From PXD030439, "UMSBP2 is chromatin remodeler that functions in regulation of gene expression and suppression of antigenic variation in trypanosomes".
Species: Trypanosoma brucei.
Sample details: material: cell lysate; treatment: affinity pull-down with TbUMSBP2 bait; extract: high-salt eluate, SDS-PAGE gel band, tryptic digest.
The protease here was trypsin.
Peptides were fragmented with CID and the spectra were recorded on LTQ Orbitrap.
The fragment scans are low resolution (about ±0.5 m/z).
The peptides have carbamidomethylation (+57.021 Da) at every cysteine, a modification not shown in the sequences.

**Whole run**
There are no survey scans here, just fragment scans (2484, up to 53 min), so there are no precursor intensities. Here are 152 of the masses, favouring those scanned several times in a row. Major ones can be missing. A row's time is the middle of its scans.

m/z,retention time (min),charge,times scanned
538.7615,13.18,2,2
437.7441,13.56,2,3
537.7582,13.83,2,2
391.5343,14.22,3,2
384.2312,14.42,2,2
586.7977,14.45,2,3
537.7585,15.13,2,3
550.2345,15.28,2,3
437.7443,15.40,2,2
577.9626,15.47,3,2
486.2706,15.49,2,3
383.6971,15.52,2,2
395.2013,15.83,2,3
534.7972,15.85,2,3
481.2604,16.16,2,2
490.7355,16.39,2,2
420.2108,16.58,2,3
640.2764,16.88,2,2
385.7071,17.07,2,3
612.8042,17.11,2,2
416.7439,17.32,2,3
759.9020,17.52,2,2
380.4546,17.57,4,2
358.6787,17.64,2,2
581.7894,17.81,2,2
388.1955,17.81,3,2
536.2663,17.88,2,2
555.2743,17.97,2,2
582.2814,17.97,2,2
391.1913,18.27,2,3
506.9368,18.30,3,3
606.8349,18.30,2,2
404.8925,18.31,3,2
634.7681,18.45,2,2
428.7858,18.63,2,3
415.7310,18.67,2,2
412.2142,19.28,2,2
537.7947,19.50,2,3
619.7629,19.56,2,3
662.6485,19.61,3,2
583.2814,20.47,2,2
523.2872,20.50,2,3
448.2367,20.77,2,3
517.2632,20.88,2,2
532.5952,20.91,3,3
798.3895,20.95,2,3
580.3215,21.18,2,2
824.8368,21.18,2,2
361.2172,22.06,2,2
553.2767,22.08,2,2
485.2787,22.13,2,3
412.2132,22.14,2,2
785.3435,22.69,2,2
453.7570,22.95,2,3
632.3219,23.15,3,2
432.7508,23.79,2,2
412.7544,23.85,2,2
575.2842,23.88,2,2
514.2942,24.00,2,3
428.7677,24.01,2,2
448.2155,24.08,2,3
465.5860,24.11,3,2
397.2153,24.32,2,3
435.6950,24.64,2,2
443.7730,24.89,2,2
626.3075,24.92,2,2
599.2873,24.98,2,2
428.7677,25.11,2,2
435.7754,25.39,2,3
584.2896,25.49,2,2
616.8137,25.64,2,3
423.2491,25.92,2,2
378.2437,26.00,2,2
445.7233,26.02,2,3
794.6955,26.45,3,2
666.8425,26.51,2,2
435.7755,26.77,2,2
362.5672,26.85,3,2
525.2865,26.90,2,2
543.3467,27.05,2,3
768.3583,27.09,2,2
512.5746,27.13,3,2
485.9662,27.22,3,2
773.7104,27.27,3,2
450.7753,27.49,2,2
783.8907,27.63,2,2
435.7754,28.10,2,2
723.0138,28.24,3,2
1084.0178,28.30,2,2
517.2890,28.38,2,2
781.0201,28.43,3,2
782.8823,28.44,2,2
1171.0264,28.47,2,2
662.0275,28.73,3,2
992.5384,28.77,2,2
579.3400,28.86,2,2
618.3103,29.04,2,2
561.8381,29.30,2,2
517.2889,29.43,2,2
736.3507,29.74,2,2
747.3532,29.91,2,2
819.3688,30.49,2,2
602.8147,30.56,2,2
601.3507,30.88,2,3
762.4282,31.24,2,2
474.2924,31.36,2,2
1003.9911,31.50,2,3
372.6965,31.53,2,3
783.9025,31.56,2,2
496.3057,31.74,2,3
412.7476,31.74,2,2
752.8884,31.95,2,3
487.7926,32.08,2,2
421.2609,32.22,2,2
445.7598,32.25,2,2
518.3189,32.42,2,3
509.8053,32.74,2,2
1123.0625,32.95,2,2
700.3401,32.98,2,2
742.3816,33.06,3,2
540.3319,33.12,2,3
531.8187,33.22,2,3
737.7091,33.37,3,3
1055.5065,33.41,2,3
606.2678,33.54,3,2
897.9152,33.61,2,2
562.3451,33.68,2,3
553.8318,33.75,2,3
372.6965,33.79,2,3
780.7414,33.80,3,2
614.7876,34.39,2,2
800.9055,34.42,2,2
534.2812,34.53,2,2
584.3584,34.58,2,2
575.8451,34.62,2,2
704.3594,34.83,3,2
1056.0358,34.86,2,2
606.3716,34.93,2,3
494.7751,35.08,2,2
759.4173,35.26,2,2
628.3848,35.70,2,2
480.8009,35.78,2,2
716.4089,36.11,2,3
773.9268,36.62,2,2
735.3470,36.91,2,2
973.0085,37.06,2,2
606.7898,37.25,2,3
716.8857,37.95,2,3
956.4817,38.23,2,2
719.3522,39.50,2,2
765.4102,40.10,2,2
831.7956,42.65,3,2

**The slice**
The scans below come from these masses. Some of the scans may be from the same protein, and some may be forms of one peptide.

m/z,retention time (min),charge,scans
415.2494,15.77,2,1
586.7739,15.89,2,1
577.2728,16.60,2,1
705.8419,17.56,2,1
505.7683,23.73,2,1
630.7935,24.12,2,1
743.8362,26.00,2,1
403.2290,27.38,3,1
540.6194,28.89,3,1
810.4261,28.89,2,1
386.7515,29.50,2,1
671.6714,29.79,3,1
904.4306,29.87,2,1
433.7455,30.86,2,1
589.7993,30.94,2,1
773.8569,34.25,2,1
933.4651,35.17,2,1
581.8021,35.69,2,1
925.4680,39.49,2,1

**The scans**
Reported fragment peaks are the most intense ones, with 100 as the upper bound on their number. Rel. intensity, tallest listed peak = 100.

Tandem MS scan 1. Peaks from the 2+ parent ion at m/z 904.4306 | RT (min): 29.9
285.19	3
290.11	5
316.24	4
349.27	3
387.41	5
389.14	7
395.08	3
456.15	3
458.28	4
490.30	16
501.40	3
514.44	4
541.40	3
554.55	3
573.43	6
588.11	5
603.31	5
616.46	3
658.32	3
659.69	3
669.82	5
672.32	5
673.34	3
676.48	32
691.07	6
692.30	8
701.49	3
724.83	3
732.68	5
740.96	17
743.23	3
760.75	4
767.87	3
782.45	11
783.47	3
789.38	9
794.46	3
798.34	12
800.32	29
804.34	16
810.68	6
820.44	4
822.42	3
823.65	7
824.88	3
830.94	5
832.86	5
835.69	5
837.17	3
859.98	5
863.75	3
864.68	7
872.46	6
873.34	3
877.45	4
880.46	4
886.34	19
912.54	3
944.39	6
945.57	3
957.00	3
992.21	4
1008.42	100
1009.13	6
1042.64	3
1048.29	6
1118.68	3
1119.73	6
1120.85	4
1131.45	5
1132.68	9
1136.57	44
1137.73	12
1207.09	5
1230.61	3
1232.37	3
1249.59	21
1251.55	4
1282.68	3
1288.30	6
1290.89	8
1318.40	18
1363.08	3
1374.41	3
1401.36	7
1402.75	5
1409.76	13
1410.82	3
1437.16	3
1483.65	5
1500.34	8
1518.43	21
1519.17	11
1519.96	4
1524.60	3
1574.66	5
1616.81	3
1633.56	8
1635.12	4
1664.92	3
Candidates: {"IVDACLQGM(ox)QWTVDR": "99%"}
Interpreted peaks: y2 (290.11); y3 (389.14); y4 (490.30); y5-H2O (658.32); b6 (672.32); y5 (676.48); y12(2+) (740.96); b7-H2O (782.45); y13-H2O(2+) (789.38); y13(2+) (798.34); b7 (800.32); y6 (804.34); y8 (1008.42); b10 (1132.68); y9 (1136.57); y9 13C (1137.73); y10 (1249.59); b11 (1318.40); y11 (1409.76); y11 13C (1410.82); b13 (1518.43); b14-NH3 (1616.81); b14 (1633.56)

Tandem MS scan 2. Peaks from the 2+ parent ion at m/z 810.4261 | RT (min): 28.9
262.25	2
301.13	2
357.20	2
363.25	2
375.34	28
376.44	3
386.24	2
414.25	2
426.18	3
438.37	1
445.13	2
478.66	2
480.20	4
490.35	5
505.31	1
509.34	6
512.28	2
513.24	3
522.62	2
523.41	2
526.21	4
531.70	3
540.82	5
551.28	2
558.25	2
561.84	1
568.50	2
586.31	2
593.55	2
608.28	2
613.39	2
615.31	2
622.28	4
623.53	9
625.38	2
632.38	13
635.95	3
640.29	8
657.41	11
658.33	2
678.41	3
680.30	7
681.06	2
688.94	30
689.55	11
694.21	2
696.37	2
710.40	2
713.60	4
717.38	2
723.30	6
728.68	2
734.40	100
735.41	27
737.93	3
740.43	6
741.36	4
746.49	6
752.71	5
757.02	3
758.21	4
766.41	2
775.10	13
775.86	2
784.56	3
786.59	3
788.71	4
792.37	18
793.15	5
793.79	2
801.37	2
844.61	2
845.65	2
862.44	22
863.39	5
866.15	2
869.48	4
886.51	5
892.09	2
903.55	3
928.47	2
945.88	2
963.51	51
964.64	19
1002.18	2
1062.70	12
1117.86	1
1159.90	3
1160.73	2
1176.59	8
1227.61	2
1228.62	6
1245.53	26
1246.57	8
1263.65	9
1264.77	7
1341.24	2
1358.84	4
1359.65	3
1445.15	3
Candidates: {"AGDISNVTKPFDISR": "99%"}
Interpreted peaks: y3 (375.34); y3 13C (376.44); b5-H2O (426.18); y4 (490.35); b12(2+) or y11-H2O(2+) (623.53); y11(2+) (632.38); b7-NH3 (640.29); b7 (657.41); b7 13C (658.33); y12(2+) (688.94); y6-NH3 (717.38); y6 (734.40); y6 13C (735.41); b8-H2O (740.43); y13(2+) (746.49); b8 (758.21); y14(2+) (775.10); y7 (862.44); y7 13C (863.39); b9-NH3 (869.48); b9 (886.51); y8 (963.51); y8 13C (964.64); y9 (1062.70); y10 (1176.59); b12-NH3 (1228.62); b12 (1245.53); b12 13C (1246.57); y11 (1263.65); y11 13C (1264.77)

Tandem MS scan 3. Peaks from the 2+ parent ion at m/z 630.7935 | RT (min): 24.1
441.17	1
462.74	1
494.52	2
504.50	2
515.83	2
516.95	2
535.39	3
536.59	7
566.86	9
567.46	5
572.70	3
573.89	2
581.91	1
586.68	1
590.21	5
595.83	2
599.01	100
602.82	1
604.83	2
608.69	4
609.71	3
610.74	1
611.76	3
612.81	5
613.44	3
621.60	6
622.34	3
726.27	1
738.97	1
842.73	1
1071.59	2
Candidates: {"(ac)-M(ox)FM(ox)NKPFGSK": "90%"}
Interpreted peaks: y5 (535.39); y9(2+) (536.59)

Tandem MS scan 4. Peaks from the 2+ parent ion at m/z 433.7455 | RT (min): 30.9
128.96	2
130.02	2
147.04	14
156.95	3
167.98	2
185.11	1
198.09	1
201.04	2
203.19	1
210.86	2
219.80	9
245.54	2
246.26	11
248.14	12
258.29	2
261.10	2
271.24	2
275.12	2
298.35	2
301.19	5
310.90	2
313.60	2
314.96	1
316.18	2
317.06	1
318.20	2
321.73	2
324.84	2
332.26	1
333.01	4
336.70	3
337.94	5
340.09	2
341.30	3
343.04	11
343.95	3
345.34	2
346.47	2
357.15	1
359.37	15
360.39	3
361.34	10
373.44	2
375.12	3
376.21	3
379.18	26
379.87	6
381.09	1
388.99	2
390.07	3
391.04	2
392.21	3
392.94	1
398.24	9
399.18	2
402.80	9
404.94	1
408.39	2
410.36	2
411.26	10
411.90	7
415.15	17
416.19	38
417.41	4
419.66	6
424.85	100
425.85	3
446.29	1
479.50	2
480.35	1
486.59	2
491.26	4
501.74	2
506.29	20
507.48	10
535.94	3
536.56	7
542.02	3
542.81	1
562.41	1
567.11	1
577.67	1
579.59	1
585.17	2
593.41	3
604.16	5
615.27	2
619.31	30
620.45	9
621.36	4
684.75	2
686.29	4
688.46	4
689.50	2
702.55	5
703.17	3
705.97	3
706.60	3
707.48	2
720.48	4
Candidates: {"CSLFLVK": "99%"}
Interpreted peaks: y1 (147.04); y2 (246.26); b2 (248.14); y3-H2O (341.30); b3-H2O (343.04); y3 (359.37); y3 13C (360.39); b3 (361.34); parent-H2O(2+) (424.85); y4 (506.29); y5 (619.31); y5 13C (620.45); y6-H2O (688.46); y6 (706.60); y6 13C (707.48); b6 (720.48)

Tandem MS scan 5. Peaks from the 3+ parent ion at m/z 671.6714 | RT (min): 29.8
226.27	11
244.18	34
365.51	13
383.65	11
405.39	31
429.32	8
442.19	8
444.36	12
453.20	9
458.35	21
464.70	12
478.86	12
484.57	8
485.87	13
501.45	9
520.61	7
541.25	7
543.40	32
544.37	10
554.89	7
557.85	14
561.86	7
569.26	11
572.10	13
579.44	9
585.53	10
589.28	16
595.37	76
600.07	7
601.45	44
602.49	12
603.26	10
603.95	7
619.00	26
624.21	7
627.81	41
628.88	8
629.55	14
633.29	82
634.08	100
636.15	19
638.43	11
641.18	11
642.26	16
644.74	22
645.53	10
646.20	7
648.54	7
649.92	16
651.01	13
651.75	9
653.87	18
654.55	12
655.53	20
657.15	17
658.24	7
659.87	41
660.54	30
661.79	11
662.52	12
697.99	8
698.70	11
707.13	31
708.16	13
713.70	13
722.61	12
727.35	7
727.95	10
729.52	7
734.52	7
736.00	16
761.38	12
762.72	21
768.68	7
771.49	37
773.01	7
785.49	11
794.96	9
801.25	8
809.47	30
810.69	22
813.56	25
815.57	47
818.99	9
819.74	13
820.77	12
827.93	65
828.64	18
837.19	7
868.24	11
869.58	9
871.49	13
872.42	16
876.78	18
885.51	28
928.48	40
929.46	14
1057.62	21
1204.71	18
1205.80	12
Candidates: {"DDKLEAHFEDGNVVSIPK": "99%"}
Interpreted peaks: y2 (244.18); b7(2+) (405.39); y4 (444.36); b8(2+) (478.86); y5 (543.40); y5 13C (544.37); y16(3+) (595.37); b11(2+) (629.55); y13(2+) (707.13); b13(2+) (736.00); y14(2+) (771.49); b14(2+) (785.49); b7 (809.47); y8 (813.56); y15(2+) (827.93); b16(2+) (885.51); y9 (928.48); y9 13C (929.46); y10 (1057.62); y11 (1204.71); y11 13C (1205.80)

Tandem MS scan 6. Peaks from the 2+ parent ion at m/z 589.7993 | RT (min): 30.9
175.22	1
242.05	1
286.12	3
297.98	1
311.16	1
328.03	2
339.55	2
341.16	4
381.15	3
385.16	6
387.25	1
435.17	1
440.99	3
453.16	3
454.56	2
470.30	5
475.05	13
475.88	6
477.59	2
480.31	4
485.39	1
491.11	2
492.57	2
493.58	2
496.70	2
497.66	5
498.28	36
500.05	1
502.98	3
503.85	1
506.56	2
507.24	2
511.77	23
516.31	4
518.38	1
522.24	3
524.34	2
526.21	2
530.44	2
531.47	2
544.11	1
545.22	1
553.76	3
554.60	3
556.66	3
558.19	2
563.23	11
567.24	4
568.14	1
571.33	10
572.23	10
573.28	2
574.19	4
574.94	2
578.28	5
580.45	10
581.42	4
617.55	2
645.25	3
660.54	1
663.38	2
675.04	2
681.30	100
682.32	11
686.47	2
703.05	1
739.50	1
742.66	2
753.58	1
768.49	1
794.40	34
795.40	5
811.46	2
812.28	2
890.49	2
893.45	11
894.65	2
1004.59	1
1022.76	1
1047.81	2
Candidates: {"GVEVLPM(ox)FDR": "99%"}
Interpreted peaks: b3 (286.12); y5(2+) (341.16); b4 (385.16); a5 (470.30); b5-H2O (480.31); b5 (498.28); y8(2+) (511.77); parent-H2O(2+) (580.45); y5-H2O (663.38); y5 (681.30); y5 13C (682.32); y6 (794.40); y6 13C (795.40); y7 (893.45)

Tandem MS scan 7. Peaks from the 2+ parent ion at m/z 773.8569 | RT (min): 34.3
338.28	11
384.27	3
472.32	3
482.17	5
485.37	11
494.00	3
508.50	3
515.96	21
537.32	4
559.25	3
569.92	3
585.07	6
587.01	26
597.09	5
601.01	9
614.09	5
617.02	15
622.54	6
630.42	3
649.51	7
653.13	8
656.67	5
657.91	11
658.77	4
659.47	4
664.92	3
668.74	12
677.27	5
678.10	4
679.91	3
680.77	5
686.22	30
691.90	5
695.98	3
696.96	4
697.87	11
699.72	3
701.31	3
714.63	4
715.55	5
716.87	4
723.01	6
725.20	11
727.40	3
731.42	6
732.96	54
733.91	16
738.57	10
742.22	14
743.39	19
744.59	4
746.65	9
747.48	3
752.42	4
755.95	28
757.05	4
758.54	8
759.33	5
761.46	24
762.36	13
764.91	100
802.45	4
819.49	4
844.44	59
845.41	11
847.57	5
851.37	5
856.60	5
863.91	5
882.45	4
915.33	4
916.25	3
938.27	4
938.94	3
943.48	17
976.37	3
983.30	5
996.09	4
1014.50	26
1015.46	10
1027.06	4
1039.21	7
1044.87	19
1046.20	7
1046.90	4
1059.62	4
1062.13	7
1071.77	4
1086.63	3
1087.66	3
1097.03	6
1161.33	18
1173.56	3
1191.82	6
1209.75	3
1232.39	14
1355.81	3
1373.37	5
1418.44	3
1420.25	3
Candidates: {"QWAM(ox)AVTEEFYR": "99%"}
Interpreted peaks: y2 (338.28); y3 (485.37); y10(2+) (617.02); y5 (743.39); parent-H2O(2+) (764.91); y6 (844.44); y6 13C (845.41); y7 (943.48); y8 (1014.50); y8 13C (1015.46)

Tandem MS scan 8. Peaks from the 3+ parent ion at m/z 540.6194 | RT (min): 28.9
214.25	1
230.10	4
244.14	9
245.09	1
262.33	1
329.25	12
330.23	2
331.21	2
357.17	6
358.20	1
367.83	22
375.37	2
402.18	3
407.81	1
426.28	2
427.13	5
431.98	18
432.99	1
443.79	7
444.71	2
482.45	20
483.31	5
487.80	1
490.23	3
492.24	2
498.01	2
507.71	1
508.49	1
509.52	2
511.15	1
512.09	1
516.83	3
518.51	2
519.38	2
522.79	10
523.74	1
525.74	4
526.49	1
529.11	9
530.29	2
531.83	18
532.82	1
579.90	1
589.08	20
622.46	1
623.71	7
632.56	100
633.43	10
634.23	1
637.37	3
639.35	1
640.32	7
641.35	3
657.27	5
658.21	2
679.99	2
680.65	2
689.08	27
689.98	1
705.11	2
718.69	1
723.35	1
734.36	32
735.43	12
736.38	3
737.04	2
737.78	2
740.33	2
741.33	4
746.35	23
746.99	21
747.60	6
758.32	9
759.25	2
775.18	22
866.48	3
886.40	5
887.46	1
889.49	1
The same neutral mass as scan 2, in a different charge state and at about the same time. Shared peaks include scan 2's b8, b9, y4, y6, y11(2+), y12(2+), y13(2+) and y14(2+).
Candidates: {"AGDISNVTKPFDISR": "99%"}
Interpreted peaks: b3 or y2-H2O (244.14); b7(2+) (329.25); y6(2+) (367.83); y7(2+) (431.98); b9(2+) (443.79); y8(2+) (482.45); y4 (490.23); y9-H2O(2+) (522.79); y9(2+) (531.83); y10(2+) (589.08); y11(2+) (632.56); y5 (637.37); b7 (657.27); b7 13C (658.21); y12(2+) (689.08); y6 (734.36); y6 13C (735.43); b8-NH3 (741.33); y13(2+) (746.35); b8 (758.32); b8 13C (759.25); y14(2+) (775.18); b9 (886.40); b9 13C (887.46)

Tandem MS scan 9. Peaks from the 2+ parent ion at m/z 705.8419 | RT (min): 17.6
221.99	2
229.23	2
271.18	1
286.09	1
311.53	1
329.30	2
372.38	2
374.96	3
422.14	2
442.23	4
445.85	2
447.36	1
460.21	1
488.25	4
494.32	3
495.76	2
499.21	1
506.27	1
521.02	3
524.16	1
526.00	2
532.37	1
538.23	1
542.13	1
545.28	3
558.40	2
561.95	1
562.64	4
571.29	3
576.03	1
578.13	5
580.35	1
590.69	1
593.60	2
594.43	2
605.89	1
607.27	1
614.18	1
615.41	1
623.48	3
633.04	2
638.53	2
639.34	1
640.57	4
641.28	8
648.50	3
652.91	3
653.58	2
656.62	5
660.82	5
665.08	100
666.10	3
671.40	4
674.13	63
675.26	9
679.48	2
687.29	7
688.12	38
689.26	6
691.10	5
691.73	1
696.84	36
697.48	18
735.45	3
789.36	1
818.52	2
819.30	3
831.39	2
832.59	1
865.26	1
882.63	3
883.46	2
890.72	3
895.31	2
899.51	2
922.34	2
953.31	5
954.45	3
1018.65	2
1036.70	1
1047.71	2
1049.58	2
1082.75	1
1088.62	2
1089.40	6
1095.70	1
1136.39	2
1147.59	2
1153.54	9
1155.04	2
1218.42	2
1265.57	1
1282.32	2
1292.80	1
Candidates: {"EKAEAM(ox)LQM(ox)ATR": "99%"}
Interpreted peaks: y4 (494.32); y11(2+) (641.28); parent-H2O(2+) (696.84); y6 (735.45); b8-H2O (899.51); y8 (953.31); y8 13C (954.45); y10 (1153.54)

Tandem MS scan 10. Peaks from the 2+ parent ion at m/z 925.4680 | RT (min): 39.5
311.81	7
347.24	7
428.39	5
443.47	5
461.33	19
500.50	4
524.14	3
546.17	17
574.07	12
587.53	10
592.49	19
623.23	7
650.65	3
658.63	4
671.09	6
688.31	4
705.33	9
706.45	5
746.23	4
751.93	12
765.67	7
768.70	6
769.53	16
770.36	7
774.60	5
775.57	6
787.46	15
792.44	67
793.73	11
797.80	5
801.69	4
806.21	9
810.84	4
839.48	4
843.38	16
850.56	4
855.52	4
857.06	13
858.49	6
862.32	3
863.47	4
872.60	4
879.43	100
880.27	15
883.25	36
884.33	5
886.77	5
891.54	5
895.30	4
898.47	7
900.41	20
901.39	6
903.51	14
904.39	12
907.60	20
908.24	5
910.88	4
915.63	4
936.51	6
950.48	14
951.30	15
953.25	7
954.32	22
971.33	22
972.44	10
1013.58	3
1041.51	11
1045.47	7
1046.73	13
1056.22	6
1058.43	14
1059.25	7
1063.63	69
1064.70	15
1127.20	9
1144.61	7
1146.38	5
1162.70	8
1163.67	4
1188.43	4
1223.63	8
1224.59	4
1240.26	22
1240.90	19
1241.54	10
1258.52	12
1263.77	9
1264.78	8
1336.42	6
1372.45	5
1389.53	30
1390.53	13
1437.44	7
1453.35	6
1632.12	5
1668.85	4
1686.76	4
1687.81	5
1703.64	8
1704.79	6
Candidates: {"DNLDETVLASSIMNTVK": "99%"}
Interpreted peaks: y3 (347.24); y4 (461.33); y5 (592.49); b6-NH3 (671.09); y6 (705.33); y6 13C (706.45); b7 (787.46); y7 (792.44); y8-NH3 (862.32); y8 (879.43); y8 13C (880.27); b8-NH3 (883.25); b8-NH3 13C (884.33); b8 (900.41); b8 13C (901.39); y9 (950.48); b9-NH3 (954.32); b9 (971.33); b9 13C (972.44); b10-NH3 (1041.51); y10-H2O (1045.47); b10 (1058.43); b10 13C (1059.25); y10 (1063.63); y10 13C (1064.70); y11-H2O (1144.61); y11 (1162.70); y11 13C (1163.67); b12-NH3 (1241.54); b12 (1258.52); y12 (1263.77); y12 13C (1264.78); b13 (1389.53); b13 13C (1390.53); b16-NH3 (1686.76); b16-NH3 13C (1687.81); b16 (1703.64); b16 13C (1704.79)

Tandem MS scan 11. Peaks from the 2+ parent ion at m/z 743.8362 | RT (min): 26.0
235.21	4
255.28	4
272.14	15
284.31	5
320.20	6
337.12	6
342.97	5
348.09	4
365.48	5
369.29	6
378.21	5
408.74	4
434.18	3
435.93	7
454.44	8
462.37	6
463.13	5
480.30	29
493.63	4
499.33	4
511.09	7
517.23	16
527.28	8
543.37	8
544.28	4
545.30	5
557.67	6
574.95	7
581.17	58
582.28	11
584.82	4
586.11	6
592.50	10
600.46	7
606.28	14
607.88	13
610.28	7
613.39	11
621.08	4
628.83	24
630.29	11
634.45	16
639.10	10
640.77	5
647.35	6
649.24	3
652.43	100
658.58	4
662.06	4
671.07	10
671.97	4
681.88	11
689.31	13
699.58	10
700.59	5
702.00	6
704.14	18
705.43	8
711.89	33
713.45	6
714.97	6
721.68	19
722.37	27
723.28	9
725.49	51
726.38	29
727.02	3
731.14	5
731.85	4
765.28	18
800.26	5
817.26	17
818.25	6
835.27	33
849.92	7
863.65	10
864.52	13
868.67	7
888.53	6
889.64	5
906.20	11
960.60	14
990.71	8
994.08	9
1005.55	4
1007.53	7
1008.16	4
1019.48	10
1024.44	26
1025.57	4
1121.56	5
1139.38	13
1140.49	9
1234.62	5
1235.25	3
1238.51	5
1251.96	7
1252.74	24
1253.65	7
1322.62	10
Candidates: {"SM(ox)IDCVLATDM(ox)AK": "99%"}
Interpreted peaks: b2 (235.21); a3 (320.20); y4 (480.30); y5 (581.17); y5 13C (582.28); y6 (652.43); b6 (722.37); b6 13C (723.28); y7 (765.28); b7-H2O (817.26); b7-H2O 13C (818.25); b7 (835.27); y8 (864.52); b8-H2O (888.53); y9 (1024.44); y9 13C (1025.57); y10-H2O (1121.56); y10 (1139.38); y10 13C (1140.49); y11-H2O (1234.62); y11 (1252.74); y11 13C (1253.65); b12-H2O (1322.62)

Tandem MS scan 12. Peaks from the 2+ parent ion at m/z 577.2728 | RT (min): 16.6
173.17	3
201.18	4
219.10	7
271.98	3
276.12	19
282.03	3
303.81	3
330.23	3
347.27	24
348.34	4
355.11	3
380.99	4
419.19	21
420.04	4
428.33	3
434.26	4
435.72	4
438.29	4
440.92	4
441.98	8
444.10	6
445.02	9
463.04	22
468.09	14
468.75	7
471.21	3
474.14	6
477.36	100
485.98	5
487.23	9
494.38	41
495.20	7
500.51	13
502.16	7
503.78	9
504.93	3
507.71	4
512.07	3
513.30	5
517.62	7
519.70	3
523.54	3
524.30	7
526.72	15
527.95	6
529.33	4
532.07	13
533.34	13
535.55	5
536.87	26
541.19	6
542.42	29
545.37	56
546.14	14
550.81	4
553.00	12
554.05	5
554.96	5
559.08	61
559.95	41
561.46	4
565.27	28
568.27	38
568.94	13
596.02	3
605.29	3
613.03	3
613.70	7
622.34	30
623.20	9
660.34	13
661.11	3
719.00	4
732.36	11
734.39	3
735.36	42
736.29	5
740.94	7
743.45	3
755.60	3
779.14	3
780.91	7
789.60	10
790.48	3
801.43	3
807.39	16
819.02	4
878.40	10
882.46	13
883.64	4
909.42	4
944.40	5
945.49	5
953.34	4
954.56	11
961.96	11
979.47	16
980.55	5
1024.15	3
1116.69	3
Candidates: {"AEAM(ox)LQM(ox)ATR": "99%"}
Interpreted peaks: a2 (173.17); b2 (201.18); y2 (276.12); y3-NH3 (330.23); y3 (347.27); b4 (419.19); b4 13C (420.04); y8(2+) (477.36); y4 (494.38); y4 13C (495.20); parent-H2O(2+) (568.27); y5-NH3 (605.29); y5 (622.34); y5 13C (623.20); b6 (660.34); y6 (735.36); y6 13C (736.29); b7 (807.39); b8 (878.40); y7 (882.46); y7 13C (883.64); b9 (979.47); b9 13C (980.55)

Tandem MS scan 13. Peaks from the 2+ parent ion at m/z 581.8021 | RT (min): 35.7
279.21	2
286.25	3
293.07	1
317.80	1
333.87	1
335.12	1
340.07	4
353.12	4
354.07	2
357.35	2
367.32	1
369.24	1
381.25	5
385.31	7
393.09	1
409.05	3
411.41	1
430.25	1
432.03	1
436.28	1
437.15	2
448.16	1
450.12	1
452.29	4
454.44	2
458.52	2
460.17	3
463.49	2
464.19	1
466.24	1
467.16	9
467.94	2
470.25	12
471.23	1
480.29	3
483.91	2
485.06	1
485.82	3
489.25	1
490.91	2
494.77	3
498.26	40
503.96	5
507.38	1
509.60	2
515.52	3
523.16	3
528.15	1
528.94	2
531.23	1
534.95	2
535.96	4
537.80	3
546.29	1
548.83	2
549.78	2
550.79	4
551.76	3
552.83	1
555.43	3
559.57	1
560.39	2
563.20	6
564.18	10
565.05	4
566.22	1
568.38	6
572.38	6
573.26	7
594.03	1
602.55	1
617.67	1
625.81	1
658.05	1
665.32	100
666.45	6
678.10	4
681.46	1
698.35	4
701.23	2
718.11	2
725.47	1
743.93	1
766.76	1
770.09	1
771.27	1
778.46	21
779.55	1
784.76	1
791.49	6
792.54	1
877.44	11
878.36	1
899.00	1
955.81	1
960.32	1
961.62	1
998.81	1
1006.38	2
Compared with scan 6, this peptide measures about 15.99 Da lighter. Recurring here: scan 6's b3, b4 and b5. Shifted by that mass: that scan's y5 to 665.32, y6 to 778.46, y7 to 877.44.
Candidates: {"GVEVLPMFDR": "99%"}
Interpreted peaks: b3 (286.25); a4 (357.35); b4 (385.31); y3 (437.15); a5 (470.25); b5-H2O (480.29); b5 (498.26); y4 (568.38); y5 (665.32); y5 13C (666.45); y6 (778.46); y6 13C (779.55); y7 (877.44); y7 13C (878.36)

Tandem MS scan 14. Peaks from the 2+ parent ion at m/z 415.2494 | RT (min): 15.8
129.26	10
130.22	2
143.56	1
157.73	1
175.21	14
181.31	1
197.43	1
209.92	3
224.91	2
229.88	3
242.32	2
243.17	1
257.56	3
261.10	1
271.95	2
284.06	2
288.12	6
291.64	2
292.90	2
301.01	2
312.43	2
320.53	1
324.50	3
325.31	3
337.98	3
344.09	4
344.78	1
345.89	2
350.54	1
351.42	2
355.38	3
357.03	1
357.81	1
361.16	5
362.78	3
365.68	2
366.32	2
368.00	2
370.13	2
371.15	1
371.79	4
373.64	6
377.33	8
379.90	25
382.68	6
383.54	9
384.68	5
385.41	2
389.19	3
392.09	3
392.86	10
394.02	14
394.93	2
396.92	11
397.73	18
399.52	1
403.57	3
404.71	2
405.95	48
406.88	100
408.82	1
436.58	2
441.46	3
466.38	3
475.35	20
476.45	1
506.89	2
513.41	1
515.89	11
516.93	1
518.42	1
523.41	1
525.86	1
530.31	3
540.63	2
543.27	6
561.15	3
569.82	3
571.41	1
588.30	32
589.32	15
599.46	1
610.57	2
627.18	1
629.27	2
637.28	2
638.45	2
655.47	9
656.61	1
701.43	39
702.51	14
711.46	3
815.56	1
Candidates: {"KLLNADR": "90%"}
Interpreted peaks: y1 (175.21); b3 (355.38); y3 (361.16); parent-H2O(2+) (405.95); y4 (475.35); y4 13C (476.45); y5 (588.30); y5 13C (589.32); b6-NH3 (638.45); b6 (655.47); b6 13C (656.61); y6 (701.43); y6 13C (702.51)

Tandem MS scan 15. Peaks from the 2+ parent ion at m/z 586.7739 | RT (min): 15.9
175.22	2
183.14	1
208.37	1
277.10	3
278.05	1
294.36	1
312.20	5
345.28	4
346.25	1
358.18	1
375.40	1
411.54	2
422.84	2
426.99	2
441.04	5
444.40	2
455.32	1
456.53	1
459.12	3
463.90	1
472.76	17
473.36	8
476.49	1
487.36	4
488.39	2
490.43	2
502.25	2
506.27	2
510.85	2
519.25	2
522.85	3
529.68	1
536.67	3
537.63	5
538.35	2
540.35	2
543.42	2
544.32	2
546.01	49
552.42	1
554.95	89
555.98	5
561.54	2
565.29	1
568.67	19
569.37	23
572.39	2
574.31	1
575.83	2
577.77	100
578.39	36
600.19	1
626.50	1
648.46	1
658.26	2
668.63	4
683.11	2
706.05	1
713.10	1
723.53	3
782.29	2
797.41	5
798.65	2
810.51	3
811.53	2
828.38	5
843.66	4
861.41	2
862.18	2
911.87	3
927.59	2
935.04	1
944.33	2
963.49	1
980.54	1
Candidates: {"EVM(ox)ELNEHR": "99%"}
Interpreted peaks: y1 (175.22); y2 (312.20); y7(2+) (472.76); b4-H2O (487.36); y4 (554.95); y4 13C (555.98); parent-H2O(2+) (577.77); y6 (797.41)

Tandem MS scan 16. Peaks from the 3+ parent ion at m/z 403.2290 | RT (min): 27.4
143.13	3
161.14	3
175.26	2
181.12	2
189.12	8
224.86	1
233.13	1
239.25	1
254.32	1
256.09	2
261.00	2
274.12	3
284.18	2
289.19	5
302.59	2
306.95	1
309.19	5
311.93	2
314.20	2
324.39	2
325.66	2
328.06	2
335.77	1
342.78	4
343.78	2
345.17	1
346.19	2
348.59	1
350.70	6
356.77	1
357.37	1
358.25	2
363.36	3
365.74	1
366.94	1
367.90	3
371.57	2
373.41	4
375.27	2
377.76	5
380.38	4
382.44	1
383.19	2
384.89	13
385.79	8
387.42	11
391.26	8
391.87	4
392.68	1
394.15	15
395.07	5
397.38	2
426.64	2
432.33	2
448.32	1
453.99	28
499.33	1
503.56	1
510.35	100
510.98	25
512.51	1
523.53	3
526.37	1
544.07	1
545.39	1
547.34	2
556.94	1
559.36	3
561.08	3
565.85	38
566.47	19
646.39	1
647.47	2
Candidates: {"STLFLVDKER": "95%"}
Interpreted peaks: a2 (161.14); b2 (189.12); y7(2+) (453.99); y8(2+) (510.35); y4 (547.34)

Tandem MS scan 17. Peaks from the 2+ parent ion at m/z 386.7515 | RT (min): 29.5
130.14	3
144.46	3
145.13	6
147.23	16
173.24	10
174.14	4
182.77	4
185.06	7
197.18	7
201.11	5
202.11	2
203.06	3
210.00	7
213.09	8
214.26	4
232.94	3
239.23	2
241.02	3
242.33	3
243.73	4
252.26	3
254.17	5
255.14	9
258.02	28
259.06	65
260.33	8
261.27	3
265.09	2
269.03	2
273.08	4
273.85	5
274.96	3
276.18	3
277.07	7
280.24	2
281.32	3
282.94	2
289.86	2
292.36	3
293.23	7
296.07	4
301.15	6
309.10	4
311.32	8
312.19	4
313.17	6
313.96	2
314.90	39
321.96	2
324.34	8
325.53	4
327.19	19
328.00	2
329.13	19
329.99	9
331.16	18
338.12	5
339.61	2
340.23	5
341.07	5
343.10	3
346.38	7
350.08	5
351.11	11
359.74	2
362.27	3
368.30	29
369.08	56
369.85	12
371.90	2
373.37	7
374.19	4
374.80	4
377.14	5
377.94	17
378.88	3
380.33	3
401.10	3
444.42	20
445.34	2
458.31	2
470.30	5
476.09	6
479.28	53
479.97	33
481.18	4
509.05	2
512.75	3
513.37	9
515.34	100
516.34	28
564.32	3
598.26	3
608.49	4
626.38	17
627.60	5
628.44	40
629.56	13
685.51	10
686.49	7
Candidates: {"SGLAALIK": "99%"}
Interpreted peaks: b2 (145.13); y1 (147.23); b3 (258.02); y2 (260.33); b4-H2O (311.32); y6(2+) (314.90); b4 (329.13); y3 (373.37); parent-H2O(2+) (377.94); y4 (444.42); y4 13C (445.34); b6 (513.37); y5 (515.34); y5 13C (516.34); b7 (626.38); y6 (628.44); y6 13C (629.56); y7 (685.51)

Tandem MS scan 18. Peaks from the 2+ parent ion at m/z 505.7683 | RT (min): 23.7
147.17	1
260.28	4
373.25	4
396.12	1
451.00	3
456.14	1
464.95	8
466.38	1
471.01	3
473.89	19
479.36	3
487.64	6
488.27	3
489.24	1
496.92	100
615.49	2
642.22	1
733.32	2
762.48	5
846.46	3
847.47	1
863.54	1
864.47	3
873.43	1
Candidates: {"M(ox)TM(ox)EILLK": "99%"}
Interpreted peaks: y1 (147.17); y2 (260.28); y3 (373.25); b3 (396.12); parent-H2O(2+) (496.92); b6-H2O (733.32); y6 (762.48); b7 (864.47)

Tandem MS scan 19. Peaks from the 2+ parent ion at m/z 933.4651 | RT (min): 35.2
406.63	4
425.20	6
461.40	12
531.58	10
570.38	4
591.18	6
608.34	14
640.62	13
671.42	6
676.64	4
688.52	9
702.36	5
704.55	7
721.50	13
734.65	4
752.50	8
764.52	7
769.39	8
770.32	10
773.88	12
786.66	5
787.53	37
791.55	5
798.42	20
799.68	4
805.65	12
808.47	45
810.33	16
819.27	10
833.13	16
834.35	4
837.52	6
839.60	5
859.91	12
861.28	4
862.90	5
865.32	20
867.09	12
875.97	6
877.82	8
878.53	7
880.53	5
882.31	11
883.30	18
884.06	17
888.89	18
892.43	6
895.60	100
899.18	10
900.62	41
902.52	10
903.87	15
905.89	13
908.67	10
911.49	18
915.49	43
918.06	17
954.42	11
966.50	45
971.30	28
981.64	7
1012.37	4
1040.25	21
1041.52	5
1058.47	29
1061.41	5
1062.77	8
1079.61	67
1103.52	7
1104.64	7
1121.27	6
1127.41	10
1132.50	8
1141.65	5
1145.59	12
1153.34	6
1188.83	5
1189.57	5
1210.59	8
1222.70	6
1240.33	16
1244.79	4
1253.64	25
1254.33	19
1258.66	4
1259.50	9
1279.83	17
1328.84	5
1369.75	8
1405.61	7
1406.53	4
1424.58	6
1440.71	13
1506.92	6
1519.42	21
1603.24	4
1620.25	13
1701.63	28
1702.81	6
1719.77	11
Compared with scan 10, this peptide measures about 15.99 Da heavier. Recurring here: that scan's b7, b8, b9, b10, b12 and y4. Moved by the same mass: scan 10's b13 to 1405.61, b16 to 1719.77, y5 to 608.34, y6 to 721.50, y7 to 808.47.
Candidates: {"DNLDETVLASSIM(ox)NTVK": "99%"}
Interpreted peaks: y4 (461.40); b5-NH3 (570.38); y5 (608.34); y12(2+) (640.62); b6-NH3 (671.42); b6 (688.52); y6-NH3 (704.55); y6 (721.50); b7-H2O (769.39); b7-NH3 (770.32); b7 (787.53); y7-NH3 (791.55); y7 (808.47); y15(2+) (819.27); y16(2+) (875.97); y8-NH3 (878.53); b8-H2O (882.31); b8-NH3 (883.30); y8 (895.60); b8 (900.62); b9-NH3 (954.42); y9 (966.50); b9 (971.30); b10-NH3 (1041.52); b10 (1058.47); y10 (1079.61); b11-H2O (1127.41); b11 (1145.59); b12 (1258.66); y12 (1279.83); b13 (1405.61); b13 13C (1406.53); b16 (1719.77)

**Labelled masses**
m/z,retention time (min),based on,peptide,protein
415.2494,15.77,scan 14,KLLNADR,Phosphodiesterase (Q38F46)
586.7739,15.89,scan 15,EVM(ox)ELNEHR,Phosphodiesterase (Q38F46)
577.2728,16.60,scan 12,AEAM(ox)LQM(ox)ATR,Phosphodiesterase (Q38F46)
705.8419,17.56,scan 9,EKAEAM(ox)LQM(ox)ATR,Phosphodiesterase (Q38F46)
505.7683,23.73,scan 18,M(ox)TM(ox)EILLK,Phosphodiesterase (Q38F46)
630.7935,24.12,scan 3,(ac)-M(ox)FM(ox)NKPFGSK,Phosphodiesterase (Q38F46)
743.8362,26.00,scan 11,SM(ox)IDCVLATDM(ox)AK,Phosphodiesterase (Q38F46)
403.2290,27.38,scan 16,STLFLVDKER,Phosphodiesterase (Q38F46)
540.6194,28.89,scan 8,AGDISNVTKPFDISR,Phosphodiesterase (Q38F46)
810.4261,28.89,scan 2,AGDISNVTKPFDISR,Phosphodiesterase (Q38F46)
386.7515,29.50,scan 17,SGLAALIK,Phosphodiesterase (Q38F46)
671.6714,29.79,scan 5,DDKLEAHFEDGNVVSIPK,Phosphodiesterase (Q38F46)
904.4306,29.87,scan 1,IVDACLQGM(ox)QWTVDR,Phosphodiesterase (Q38F46)
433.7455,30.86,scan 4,CSLFLVK,Phosphodiesterase (Q38F46)
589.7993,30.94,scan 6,GVEVLPM(ox)FDR,Phosphodiesterase (Q38F46)
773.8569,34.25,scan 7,QWAM(ox)AVTEEFYR,Phosphodiesterase (Q38F46)
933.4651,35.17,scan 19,DNLDETVLASSIM(ox)NTVK,Phosphodiesterase (Q38F46)
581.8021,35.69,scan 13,GVEVLPMFDR,Phosphodiesterase (Q38F46)
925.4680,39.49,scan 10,DNLDETVLASSIMNTVK,Phosphodiesterase (Q38F46)

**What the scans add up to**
- Scans 1, 2, 3, 4, 5, 6, 7, 8, 9, 10, 11, 12, 13, 14, 15, 16, 17, 18 and 19: 16 peptides of Phosphodiesterase (Tb09.160.3590, Q38F46). These scans cover residues 1-10, 48-55, 216-227, 231-247, 255-279, 421-437, 562-570, 775-787, 812-846, 855-864 and 889-903 of its 930 residues.